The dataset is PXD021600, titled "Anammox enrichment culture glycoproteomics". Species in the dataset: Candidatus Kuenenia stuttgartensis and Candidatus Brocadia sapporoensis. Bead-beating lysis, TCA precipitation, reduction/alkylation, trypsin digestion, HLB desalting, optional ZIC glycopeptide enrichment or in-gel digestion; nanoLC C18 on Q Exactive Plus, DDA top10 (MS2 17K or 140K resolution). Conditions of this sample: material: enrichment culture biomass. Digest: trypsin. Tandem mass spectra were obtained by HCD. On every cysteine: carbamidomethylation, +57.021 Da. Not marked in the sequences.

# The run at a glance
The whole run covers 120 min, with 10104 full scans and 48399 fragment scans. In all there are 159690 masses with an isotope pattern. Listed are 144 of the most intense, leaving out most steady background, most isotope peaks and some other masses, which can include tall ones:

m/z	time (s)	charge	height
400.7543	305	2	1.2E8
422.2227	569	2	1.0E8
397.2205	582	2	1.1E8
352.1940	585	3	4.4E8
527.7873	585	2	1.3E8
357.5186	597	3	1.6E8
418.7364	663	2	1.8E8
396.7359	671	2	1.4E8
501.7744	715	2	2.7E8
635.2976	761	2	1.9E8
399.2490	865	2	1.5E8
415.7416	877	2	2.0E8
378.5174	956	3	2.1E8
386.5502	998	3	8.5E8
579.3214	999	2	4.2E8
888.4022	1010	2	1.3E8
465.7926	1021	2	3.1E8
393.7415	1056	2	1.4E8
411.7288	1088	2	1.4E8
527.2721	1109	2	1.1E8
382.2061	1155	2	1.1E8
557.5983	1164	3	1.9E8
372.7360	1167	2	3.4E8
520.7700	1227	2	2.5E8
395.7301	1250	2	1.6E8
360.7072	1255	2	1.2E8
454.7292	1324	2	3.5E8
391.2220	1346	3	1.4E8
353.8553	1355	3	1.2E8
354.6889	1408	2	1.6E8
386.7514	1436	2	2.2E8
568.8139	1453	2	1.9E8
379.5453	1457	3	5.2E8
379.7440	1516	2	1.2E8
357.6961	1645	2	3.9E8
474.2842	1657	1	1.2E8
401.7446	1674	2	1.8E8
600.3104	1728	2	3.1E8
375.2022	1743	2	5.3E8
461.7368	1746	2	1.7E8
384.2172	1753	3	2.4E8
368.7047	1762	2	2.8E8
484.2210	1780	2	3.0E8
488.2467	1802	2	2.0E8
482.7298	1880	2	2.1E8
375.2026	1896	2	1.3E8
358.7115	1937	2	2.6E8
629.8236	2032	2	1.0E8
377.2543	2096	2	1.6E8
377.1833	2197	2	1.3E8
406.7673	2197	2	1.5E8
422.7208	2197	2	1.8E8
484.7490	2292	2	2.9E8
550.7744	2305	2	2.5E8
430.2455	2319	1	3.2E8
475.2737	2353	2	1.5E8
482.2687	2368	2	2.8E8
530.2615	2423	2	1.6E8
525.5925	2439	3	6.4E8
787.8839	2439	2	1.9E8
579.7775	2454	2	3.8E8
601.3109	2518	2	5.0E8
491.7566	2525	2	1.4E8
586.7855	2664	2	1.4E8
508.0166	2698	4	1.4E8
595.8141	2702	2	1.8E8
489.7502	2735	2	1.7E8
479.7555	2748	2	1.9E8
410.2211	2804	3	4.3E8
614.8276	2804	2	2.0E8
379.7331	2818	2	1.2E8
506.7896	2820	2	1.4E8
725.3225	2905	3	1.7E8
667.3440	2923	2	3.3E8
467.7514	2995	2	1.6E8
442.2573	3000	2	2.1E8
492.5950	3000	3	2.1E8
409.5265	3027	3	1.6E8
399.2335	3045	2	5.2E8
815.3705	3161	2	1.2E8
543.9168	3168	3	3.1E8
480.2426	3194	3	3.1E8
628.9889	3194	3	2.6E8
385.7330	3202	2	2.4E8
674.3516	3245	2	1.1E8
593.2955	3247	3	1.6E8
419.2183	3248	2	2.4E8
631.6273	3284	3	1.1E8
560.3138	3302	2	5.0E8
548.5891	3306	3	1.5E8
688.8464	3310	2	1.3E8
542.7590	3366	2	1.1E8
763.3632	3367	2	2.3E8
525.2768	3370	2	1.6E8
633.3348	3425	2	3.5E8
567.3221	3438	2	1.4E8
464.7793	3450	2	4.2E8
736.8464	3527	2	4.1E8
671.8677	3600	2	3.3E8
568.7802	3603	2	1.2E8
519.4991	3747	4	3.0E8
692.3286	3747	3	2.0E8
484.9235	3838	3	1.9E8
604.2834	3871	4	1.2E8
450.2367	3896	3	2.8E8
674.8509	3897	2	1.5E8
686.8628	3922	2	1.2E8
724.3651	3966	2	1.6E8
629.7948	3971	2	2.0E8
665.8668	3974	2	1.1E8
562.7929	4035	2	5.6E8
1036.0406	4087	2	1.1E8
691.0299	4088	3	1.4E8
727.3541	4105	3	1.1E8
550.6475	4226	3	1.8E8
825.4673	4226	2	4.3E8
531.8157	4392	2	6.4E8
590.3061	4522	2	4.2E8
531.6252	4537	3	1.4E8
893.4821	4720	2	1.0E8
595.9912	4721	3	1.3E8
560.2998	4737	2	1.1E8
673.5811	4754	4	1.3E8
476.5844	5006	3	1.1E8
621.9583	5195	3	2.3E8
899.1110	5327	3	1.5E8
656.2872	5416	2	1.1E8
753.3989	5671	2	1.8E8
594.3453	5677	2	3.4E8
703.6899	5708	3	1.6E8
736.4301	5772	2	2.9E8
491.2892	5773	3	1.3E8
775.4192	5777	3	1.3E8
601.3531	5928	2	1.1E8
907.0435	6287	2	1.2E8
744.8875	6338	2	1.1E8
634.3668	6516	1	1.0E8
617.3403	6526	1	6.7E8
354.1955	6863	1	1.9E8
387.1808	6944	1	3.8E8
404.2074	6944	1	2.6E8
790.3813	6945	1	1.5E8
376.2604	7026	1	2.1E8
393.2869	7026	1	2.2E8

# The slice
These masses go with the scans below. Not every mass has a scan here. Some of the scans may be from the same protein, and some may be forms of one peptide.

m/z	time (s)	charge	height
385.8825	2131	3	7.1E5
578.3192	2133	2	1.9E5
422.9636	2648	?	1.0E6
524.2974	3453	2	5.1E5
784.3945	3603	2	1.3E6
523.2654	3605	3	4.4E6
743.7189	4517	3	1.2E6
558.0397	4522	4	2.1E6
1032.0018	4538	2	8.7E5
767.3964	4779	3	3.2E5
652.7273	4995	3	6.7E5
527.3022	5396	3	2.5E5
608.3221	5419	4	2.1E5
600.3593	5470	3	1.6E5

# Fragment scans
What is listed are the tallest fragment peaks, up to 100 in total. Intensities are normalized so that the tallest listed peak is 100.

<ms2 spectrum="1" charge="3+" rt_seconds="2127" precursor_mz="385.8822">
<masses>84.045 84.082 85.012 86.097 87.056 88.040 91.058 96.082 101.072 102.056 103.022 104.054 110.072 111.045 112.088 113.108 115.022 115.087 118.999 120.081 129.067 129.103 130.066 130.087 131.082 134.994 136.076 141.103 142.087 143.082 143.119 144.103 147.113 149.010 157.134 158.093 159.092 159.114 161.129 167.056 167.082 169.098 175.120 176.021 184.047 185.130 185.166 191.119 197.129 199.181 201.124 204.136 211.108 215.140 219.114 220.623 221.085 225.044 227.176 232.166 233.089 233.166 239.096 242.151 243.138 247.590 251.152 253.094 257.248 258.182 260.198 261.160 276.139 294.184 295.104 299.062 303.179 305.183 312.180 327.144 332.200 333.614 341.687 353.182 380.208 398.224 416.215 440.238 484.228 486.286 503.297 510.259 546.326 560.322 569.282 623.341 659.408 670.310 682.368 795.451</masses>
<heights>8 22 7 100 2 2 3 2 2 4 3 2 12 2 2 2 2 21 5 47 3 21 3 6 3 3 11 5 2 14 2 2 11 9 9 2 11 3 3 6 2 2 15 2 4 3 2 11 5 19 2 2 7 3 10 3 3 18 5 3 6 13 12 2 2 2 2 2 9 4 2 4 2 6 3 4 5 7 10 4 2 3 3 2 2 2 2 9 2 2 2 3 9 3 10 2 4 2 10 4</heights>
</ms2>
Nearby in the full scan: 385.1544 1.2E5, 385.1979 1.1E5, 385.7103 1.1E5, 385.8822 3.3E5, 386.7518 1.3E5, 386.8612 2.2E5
Ion assignments:
84.045,imm(E-H2O)
86.097,imm(L/I)
102.056,imm(E)
110.072,imm(H)
112.088,imm(R-NH3)
115.087,a2
120.081,imm(F)
143.082,b2
158.093,y1-NH3
175.120,y1
220.623,y4++
276.139,y5-H2O++
303.179,y3
332.200,int(AFL)
341.687,y6++
380.208,prec-NH3+++
440.238,y4
569.282,y5
682.368,y6
795.451,y7
Proposed sequence: AAAFLLEHGAR (0.50); alternatively AAAFLIEHGAR (0.50)
These differ only by I and L, which have the same mass.
From: Uncharacterized protein (kustc0724, Q1PW58, Kuenenia stuttgartiensis)

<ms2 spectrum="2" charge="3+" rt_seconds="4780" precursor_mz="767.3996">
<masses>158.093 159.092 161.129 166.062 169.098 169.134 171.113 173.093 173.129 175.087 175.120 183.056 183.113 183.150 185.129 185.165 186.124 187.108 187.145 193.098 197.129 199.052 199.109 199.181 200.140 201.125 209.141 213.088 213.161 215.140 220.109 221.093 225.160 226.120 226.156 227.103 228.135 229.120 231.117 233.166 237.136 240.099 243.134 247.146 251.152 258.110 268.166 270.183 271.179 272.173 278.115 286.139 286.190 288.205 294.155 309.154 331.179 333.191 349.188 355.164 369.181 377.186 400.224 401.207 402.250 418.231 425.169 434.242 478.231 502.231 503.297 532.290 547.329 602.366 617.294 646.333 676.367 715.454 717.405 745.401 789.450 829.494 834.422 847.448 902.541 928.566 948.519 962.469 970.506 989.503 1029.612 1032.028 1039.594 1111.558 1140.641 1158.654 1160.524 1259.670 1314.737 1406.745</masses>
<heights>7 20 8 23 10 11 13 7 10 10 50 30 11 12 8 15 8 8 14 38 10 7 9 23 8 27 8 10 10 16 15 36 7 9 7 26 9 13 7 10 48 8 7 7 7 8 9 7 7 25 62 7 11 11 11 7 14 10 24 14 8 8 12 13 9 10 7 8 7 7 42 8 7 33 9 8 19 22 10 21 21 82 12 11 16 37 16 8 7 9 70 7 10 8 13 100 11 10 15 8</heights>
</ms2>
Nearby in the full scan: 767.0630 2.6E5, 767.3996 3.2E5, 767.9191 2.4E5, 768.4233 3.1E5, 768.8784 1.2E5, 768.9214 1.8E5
Ion assignments:
158.093,y3-H2O++
209.141,a2
237.136,b2
294.155,b3
333.191,y3
434.242,y4
547.329,y5
676.367,y6
789.450,y7
902.541,y8
1032.028,y18++
1039.594,y9
1259.670,y11
1406.745,y12
Proposed sequence: VHGPICTQFGYHLIEITSRA as its M+1 isotope (0.90)
From: Peptidyl-prolyl cis-trans isomerase C (Rotamase C) (ppiC, Q1Q6H8, Kuenenia stuttgartiensis)

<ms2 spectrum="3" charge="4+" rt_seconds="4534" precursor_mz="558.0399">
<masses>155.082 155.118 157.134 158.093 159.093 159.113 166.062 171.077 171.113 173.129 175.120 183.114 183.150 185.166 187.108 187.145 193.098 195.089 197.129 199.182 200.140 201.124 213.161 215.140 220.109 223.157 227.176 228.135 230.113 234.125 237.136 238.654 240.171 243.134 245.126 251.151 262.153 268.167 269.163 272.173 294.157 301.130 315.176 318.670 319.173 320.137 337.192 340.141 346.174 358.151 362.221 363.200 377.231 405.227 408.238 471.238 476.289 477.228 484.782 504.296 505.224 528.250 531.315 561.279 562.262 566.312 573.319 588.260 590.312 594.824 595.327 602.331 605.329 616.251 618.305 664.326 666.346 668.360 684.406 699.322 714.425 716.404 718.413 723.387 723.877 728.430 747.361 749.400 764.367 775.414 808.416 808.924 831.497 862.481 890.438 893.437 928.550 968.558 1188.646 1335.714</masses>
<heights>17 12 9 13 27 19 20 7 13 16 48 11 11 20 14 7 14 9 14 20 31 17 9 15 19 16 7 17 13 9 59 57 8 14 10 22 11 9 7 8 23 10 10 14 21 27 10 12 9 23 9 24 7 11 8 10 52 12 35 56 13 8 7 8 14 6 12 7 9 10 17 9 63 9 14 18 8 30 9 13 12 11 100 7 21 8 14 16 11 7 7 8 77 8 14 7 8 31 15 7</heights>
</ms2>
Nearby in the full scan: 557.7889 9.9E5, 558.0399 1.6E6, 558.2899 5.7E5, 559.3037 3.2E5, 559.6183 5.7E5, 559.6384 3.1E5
Ion assignments:
155.082,int(GP)
158.093,y1-NH3
175.120,y1
187.145,int(IT-CO)
195.089,int(HG)
197.129,int(IT-H2O)
199.182,int(LI-CO)
215.140,int(IT)
223.157,int(HL-CO)
227.176,int(LI)
230.113,int(TQ)
237.136,b2
243.134,int(IE)
245.126,y2-NH3
251.151,int(HL)
262.153,y2
268.167,int(GPI)
294.157,b3
301.130,int(YH)
346.174,y3-NH3
358.151,int(GYH)
363.200,y3
405.227,int(HGPI)
471.238,int(GYHL)
476.289,y4
484.782,y8++
504.296,b5
505.224,int(FGYH)
566.312,y9++
594.824,y10++
595.327,y10++ isotope
605.329,y5
664.326,b6
668.360,y11++
699.322,b12++
718.413,y6
723.387,y12-H2O++
723.877,y12-NH3++
747.361,b7-H2O
831.497,y7
893.437,b8
968.558,y8
1188.646,y10
1335.714,y11
Proposed sequence: VHGPICTQFGYHLIEITSR as its M+1 isotope (0.99)
From: Peptidyl-prolyl cis-trans isomerase C (Rotamase C) (ppiC, Q1Q6H8, Kuenenia stuttgartiensis)

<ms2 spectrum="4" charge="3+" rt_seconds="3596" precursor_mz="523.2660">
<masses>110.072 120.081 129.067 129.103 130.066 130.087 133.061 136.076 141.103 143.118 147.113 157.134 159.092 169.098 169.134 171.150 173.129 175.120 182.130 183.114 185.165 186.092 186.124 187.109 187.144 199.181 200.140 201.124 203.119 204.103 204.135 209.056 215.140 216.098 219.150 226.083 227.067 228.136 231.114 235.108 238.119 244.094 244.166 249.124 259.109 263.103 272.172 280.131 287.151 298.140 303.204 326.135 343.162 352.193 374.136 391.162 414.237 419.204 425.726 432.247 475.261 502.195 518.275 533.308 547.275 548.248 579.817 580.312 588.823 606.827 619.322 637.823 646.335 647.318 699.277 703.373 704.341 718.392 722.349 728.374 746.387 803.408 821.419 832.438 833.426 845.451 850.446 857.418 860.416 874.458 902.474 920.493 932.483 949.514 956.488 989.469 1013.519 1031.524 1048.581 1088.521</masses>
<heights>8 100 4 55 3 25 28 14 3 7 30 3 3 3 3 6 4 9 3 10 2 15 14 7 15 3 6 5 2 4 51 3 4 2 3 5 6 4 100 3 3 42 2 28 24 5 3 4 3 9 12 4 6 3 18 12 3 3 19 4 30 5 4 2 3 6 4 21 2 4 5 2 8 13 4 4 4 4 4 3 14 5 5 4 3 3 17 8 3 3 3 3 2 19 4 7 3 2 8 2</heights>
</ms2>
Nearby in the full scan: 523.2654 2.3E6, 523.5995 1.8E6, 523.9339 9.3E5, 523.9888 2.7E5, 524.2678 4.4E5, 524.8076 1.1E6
Ion assignments:
120.081,imm(F)
129.103,y1-H2O
130.087,y1-NH3
147.113,y1
186.124,y2-H2O
187.109,y2-NH3
200.140,int(QV-CO)
204.135,y2
216.098,int(DQ-CO)
228.136,int(QV)
235.108,int(FD-CO)
244.094,int(DQ)
249.124,a2
259.109,b2-H2O
263.103,int(FD)
303.204,y3
343.162,int(DQV)
352.193,y6++
374.136,b3-H2O
391.162,int(FDQ)
414.237,y4-H2O
419.204,int(FRD)
425.726,y7++
432.247,y4
475.261,y8++
502.195,b4-H2O
518.275,int(VFRD)
547.275,y5
548.248,int(FRDE)
579.817,y10-H2O++
580.312,y10-NH3++
588.823,y10++
637.823,y11-NH3++
646.335,y11++
703.373,y6
832.438,y7-H2O
833.426,y7-NH3
850.446,y7
932.483,y8-NH3
949.514,y8
1048.581,y9
Proposed sequence: EFDQVVFRDEVGK (0.99)
From: Peptidyl-prolyl cis-trans isomerase C (Rotamase C) (ppiC, Q1Q6H8, Kuenenia stuttgartiensis)

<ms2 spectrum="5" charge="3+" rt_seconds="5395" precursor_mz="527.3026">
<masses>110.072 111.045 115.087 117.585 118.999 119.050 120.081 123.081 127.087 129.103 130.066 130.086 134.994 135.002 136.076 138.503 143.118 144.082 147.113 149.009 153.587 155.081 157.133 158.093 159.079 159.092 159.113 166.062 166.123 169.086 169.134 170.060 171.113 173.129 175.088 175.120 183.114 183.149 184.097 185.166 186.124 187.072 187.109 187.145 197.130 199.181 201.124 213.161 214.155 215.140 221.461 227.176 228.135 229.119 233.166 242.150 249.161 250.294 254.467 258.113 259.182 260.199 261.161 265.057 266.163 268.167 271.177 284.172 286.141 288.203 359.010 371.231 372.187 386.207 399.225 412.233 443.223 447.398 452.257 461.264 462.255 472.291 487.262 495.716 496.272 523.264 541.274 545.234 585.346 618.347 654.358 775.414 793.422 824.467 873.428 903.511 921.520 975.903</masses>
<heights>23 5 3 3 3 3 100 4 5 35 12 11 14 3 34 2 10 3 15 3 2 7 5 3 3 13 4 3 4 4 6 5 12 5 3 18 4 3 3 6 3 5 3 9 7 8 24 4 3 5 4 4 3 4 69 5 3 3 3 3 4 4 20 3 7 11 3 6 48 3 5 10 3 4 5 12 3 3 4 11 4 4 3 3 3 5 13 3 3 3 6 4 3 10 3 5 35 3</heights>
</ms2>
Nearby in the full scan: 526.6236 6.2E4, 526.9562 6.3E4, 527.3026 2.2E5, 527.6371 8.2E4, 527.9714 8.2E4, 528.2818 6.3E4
Ion assignments:
110.072,imm(H)
120.081,imm(F)
127.087,int(PG-CO)
129.103,y1-H2O
130.086,y1-NH3
143.118,int(VA-CO)
147.113,y1
155.081,int(PG)
171.113,int(VA)
185.166,int(IV-CO)
187.072,int(AD)
199.181,int(LI-CO)
201.124,int(DI-CO)
213.161,int(IV)
227.176,int(LI)
229.119,int(DI)
233.166,a2
261.161,b2
266.163,y2-H2O
268.167,int(IPG)
284.172,y2
286.141,int(VAD)
399.225,int(IVAD)
412.233,y4
452.257,y9-H2O++
461.264,y9++
523.264,y5-H2O
541.274,y5
654.358,y6
824.467,y8
903.511,y9-H2O
921.520,y9
Proposed sequence: FIVADIPGLIEGAHK (0.99)
From: GTPase Obg (Obg, Q1Q060, Kuenenia stuttgartiensis)

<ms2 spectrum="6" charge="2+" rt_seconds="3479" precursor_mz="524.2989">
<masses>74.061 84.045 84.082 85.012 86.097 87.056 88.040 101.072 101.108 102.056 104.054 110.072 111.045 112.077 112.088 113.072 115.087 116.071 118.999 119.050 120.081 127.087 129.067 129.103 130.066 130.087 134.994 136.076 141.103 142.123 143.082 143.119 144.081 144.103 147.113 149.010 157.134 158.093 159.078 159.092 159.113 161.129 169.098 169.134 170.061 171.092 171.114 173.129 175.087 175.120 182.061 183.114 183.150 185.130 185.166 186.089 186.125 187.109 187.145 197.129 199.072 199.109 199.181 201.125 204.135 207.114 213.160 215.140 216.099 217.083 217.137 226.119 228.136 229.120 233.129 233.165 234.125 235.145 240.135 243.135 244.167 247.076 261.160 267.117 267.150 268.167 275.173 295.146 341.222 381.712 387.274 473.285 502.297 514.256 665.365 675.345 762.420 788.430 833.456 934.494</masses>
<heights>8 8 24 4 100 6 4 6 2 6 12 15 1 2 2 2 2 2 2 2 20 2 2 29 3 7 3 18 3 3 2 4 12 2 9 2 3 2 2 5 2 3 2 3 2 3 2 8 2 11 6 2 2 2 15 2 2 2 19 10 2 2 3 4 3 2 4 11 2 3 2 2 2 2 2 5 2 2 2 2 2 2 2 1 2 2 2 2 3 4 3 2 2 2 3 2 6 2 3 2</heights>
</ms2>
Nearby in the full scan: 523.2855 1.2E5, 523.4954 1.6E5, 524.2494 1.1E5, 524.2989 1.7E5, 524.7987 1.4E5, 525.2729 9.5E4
Ion assignments:
74.061,imm(T)
86.097,imm(L/I)
88.040,imm(D)
112.088,imm(R-NH3)
136.076,imm(Y)
158.093,y1-NH3
175.120,y1
187.145,a2
197.129,b2-H2O
215.140,b2
268.167,b3-H2O
381.712,y6++
387.274,y3
502.297,y4
665.365,y5
762.420,y6
833.456,y7
Proposed sequence: ITAPYDLVR (0.99)
From: UDP-N-acetylglucosamine 1-carboxyvinyltransferase (murA, A0A2C9CCM4, Kuenenia stuttgartiensis)

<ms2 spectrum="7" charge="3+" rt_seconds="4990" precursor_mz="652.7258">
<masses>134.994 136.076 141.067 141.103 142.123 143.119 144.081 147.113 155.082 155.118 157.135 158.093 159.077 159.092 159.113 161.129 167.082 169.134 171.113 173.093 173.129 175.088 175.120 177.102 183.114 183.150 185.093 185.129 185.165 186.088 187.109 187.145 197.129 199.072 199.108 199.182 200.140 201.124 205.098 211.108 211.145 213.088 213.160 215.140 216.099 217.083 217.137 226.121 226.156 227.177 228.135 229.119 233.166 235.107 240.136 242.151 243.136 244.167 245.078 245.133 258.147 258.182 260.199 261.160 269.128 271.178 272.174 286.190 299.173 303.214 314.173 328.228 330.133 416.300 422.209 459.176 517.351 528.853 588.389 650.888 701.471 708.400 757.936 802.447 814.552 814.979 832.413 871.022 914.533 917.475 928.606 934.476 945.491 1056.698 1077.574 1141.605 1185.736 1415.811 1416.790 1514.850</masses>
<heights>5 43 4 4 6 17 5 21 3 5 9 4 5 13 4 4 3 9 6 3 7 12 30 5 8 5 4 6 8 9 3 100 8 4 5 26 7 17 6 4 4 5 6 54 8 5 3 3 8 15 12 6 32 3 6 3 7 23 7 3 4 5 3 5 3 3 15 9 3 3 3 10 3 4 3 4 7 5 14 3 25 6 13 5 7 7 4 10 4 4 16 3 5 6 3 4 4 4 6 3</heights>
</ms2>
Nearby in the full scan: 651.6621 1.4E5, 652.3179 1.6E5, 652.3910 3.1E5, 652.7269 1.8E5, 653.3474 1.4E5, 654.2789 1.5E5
Ion assignments:
158.093,y1-NH3
175.120,y1
187.145,a2
197.129,b2-H2O
200.140,y3-NH3++
215.140,b2
286.190,y2-NH3
303.214,y2
328.228,b3
330.133,int(VDD)
416.300,y3
459.176,int(VDDE)
517.351,y4
528.853,y9++
588.389,y5
650.888,y11++
701.471,y6
708.400,y12++
757.936,y13++
814.552,y7
871.022,y15++
928.606,y8
1056.698,y9
1141.605,b10
1185.736,y10
1415.811,y12
1514.850,y13
Proposed sequence: TILIVDDEKNILATLKR as its M+1 isotope (0.99)
From: Putative two-component response-regulator (Transcription regulator) (KsCSTR_04290, Q1Q0E5, Kuenenia stuttgartiensis)

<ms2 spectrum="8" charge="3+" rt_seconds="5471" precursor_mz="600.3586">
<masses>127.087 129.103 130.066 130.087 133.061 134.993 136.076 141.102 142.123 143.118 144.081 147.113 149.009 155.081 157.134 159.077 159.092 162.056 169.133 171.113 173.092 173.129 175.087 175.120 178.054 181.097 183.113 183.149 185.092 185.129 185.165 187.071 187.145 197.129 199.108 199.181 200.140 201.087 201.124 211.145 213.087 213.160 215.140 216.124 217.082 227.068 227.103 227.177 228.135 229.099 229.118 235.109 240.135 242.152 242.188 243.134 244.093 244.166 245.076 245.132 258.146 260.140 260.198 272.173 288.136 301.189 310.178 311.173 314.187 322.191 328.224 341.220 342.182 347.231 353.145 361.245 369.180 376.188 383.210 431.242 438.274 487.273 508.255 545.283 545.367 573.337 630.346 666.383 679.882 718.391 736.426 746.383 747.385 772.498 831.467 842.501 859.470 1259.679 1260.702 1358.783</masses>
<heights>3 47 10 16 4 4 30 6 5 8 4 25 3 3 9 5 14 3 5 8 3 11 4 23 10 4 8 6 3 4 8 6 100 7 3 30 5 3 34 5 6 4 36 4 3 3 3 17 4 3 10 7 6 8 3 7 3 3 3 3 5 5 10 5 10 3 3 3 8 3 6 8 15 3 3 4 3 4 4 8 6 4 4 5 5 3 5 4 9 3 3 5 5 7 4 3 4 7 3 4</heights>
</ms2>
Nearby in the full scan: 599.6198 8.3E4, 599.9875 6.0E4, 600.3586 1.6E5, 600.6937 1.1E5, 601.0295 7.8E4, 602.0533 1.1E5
Ion assignments:
129.103,y1-H2O
130.087,y1-NH3
147.113,y1
187.145,a2
197.129,b2-H2O
215.140,b2
242.188,y2-H2O
260.198,y2
328.224,b3
341.220,int(NIL)
361.245,y3
545.367,y5
630.346,y11++
679.882,y12++
736.426,y13++
772.498,y7
1259.679,y11
Proposed sequence: TILIVDDEKNILATLK (0.99)
From: Putative two-component response-regulator (Transcription regulator) (KsCSTR_04290, Q1Q0E5, Kuenenia stuttgartiensis)

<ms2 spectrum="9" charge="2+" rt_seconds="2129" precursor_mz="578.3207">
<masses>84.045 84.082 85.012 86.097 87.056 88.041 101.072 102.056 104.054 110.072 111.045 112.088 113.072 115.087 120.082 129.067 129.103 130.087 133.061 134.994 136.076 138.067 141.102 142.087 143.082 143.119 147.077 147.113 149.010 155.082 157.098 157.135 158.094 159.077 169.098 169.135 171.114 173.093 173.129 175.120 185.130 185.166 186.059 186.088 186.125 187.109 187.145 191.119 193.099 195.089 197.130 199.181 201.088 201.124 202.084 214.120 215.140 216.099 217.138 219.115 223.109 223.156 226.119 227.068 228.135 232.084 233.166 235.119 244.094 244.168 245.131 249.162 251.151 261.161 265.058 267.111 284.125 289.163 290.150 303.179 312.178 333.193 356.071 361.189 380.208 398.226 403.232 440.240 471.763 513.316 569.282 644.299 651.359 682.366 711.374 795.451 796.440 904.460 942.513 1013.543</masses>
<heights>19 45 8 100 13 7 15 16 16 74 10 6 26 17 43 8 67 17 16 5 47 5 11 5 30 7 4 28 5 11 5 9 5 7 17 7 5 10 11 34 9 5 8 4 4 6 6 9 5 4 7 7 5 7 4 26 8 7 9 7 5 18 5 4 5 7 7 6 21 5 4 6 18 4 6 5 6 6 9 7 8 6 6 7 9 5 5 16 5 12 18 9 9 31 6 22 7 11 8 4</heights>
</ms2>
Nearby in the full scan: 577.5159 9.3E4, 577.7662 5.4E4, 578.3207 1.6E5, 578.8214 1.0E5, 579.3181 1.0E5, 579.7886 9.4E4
Ion assignments:
84.045,imm(E-H2O)
86.097,imm(L/I)
102.056,imm(E)
110.072,imm(H)
112.088,imm(R-NH3)
115.087,a2
120.082,imm(F)
143.082,b2
158.094,y1-NH3
175.120,y1
186.125,a3
214.120,b3
290.150,int(AAF)
303.179,y3
333.193,a4
361.189,b4
398.226,y7++
440.240,y4
471.763,y8++
569.282,y5
682.366,y6
795.451,y7
942.513,y8
Proposed sequence: AAAFLLEHGAR (0.50); alternatively AAAFLIEHGAR (0.50)
These differ only by I and L, which have the same mass.
From: Uncharacterized protein (kustc0724, Q1PW58, Kuenenia stuttgartiensis)

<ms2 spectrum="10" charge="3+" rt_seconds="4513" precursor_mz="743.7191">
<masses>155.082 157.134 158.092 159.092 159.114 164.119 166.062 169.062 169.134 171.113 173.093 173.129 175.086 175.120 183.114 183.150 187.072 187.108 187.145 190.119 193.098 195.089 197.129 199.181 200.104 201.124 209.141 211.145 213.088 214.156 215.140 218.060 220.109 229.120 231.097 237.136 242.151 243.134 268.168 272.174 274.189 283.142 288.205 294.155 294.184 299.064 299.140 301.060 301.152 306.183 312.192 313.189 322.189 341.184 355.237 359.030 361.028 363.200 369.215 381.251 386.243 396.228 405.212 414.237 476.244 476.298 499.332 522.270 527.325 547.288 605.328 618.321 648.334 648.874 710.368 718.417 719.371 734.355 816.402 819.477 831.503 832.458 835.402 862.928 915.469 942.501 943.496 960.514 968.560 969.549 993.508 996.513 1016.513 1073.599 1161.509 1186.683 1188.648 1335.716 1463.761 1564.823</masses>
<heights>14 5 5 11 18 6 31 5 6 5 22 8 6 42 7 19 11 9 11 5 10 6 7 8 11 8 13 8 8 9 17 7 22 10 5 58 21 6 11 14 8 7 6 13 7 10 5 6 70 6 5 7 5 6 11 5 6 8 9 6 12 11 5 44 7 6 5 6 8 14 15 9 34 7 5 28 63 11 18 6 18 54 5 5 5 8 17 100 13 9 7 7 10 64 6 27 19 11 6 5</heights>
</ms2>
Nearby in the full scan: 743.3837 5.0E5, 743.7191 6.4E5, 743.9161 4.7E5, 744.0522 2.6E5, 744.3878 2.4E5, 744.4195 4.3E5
Ion assignments:
158.092,y1-NH3
175.120,y1
209.141,a2
237.136,b2
294.155,b3
363.200,y3
605.328,y5
718.417,y6
831.503,y7
862.928,y14++
968.560,y8
996.513,y17++
1188.648,y10
1335.716,y11
1463.761,y12
1564.823,y13
Proposed sequence: VHGPICTQFGYHLIEITSR as its M+1 isotope (0.99)
From: Peptidyl-prolyl cis-trans isomerase C (Rotamase C) (ppiC, Q1Q6H8, Kuenenia stuttgartiensis)

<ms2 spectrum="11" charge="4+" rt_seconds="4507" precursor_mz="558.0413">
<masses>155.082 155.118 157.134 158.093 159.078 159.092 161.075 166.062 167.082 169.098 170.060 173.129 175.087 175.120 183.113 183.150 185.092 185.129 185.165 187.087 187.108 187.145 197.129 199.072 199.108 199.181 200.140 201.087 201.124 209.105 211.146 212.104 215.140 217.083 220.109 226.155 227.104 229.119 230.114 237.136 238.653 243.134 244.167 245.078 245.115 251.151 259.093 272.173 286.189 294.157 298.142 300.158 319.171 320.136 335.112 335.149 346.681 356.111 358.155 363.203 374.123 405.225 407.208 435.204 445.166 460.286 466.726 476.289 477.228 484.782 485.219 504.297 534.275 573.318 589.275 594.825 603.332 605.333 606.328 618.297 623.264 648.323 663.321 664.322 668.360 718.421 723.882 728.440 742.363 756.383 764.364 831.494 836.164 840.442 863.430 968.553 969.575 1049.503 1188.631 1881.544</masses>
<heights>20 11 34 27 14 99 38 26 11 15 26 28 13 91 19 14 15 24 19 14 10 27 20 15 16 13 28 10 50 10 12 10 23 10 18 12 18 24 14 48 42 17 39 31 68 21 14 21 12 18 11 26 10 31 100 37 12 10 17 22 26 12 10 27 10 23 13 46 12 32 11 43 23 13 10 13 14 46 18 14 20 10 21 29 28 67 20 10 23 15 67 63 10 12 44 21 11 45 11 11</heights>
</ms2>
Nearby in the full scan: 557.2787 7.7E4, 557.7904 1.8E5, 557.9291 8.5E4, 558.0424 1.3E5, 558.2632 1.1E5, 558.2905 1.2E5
Ion assignments:
158.093,y1-NH3
175.120,y1
237.136,b2
294.157,b3
358.155,int(GYH)
363.203,y3
405.225,int(HGPI)
476.289,y4
484.782,y8++
504.297,b5
594.825,y10++
605.333,y5
664.322,b6
668.360,y11++
718.421,y6
723.882,y12-NH3++
831.494,y7
968.553,y8
1188.631,y10
Proposed sequence: VHGPICTQFGYHLIEITSR as its M+1 isotope (0.98)
From: Peptidyl-prolyl cis-trans isomerase C (Rotamase C) (ppiC, Q1Q6H8, Kuenenia stuttgartiensis)

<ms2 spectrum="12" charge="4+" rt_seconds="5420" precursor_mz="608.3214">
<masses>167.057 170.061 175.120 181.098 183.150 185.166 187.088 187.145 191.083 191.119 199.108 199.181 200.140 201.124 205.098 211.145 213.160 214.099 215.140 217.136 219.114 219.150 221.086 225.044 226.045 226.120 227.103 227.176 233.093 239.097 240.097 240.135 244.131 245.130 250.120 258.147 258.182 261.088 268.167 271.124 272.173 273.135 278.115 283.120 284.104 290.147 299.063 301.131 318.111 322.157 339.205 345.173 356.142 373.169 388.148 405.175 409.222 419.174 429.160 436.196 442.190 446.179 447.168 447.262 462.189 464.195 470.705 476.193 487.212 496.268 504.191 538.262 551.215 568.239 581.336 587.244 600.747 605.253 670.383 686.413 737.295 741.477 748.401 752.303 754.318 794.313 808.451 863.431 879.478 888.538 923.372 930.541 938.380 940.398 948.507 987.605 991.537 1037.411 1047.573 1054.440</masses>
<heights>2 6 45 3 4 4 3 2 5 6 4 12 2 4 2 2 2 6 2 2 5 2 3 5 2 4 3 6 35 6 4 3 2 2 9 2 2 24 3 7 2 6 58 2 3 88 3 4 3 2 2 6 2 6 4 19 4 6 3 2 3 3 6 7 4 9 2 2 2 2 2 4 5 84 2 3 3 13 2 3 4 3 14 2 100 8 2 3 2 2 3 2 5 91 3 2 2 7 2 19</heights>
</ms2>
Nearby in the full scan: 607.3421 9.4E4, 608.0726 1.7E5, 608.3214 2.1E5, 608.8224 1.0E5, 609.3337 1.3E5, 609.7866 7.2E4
Ion assignments:
175.120,y1
185.166,a2
213.160,b2
409.222,y3
496.268,y8++
538.262,y4
748.401,y6
808.451,b7
863.431,y7
879.478,b8
948.507,b9-H2O
991.537,y8
1047.573,b10-H2O
Proposed sequence: VLVHMLDASVFPEKDPLEAYR as its M+1 isotope (0.75)
From: GTPase Obg (Obg, Q1Q060, Kuenenia stuttgartiensis), if the peptide is right

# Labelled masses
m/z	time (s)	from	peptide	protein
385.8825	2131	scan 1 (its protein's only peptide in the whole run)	AAAFLLEHGAR (I or L uncertain)	Uncharacterized protein (Q1PW58) (rests on one peptide)
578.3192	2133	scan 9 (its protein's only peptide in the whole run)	AAAFLLEHGAR (I or L uncertain)	Uncharacterized protein (Q1PW58) (rests on one peptide)
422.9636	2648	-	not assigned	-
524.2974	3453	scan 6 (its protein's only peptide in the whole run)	ITAPYDLVR	murA (rests on one peptide)
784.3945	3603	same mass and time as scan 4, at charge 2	EFDQVVFRDEVGK	ppiC
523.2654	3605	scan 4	EFDQVVFRDEVGK	ppiC
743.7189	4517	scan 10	VHGPICTQFGYHLIEITSR as its M+1 isotope	ppiC
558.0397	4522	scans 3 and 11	VHGPICTQFGYHLIEITSR as its M+1 isotope	ppiC
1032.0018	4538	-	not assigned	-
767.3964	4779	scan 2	VHGPICTQFGYHLIEITSRA as its M+1 isotope	ppiC
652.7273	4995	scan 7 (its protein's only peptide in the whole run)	TILIVDDEKNILATLKR as its M+1 isotope	Putative two-component response-regulator (Transcription regulator) (Q1Q0E5) (rests on one peptide)
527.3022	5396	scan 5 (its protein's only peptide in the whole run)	FIVADIPGLIEGAHK	Obg (rests on one peptide)
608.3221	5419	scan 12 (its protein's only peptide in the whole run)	VLVHMLDASVFPEKDPLEAYR as its M+1 isotope (uncertain)	Obg, if the peptide is right (rests on one peptide)
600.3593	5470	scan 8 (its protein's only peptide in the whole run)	TILIVDDEKNILATLK	Putative two-component response-regulator (Transcription regulator) (Q1Q0E5) (rests on one peptide)

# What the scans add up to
- Scans 2, 3, 4, 10 and 11: 3 peptides of Peptidyl-prolyl cis-trans isomerase C (Rotamase C) (ppiC, Q1Q6H8, Kuenenia stuttgartiensis). These scans cover residues 60-92 of its 92 residues.
- Scans 7 and 8: 2 peptides of Putative two-component response-regulator (Transcription regulator) (KsCSTR_04290, Q1Q0E5, Kuenenia stuttgartiensis). These scans cover residues 5-21 of its 144 residues.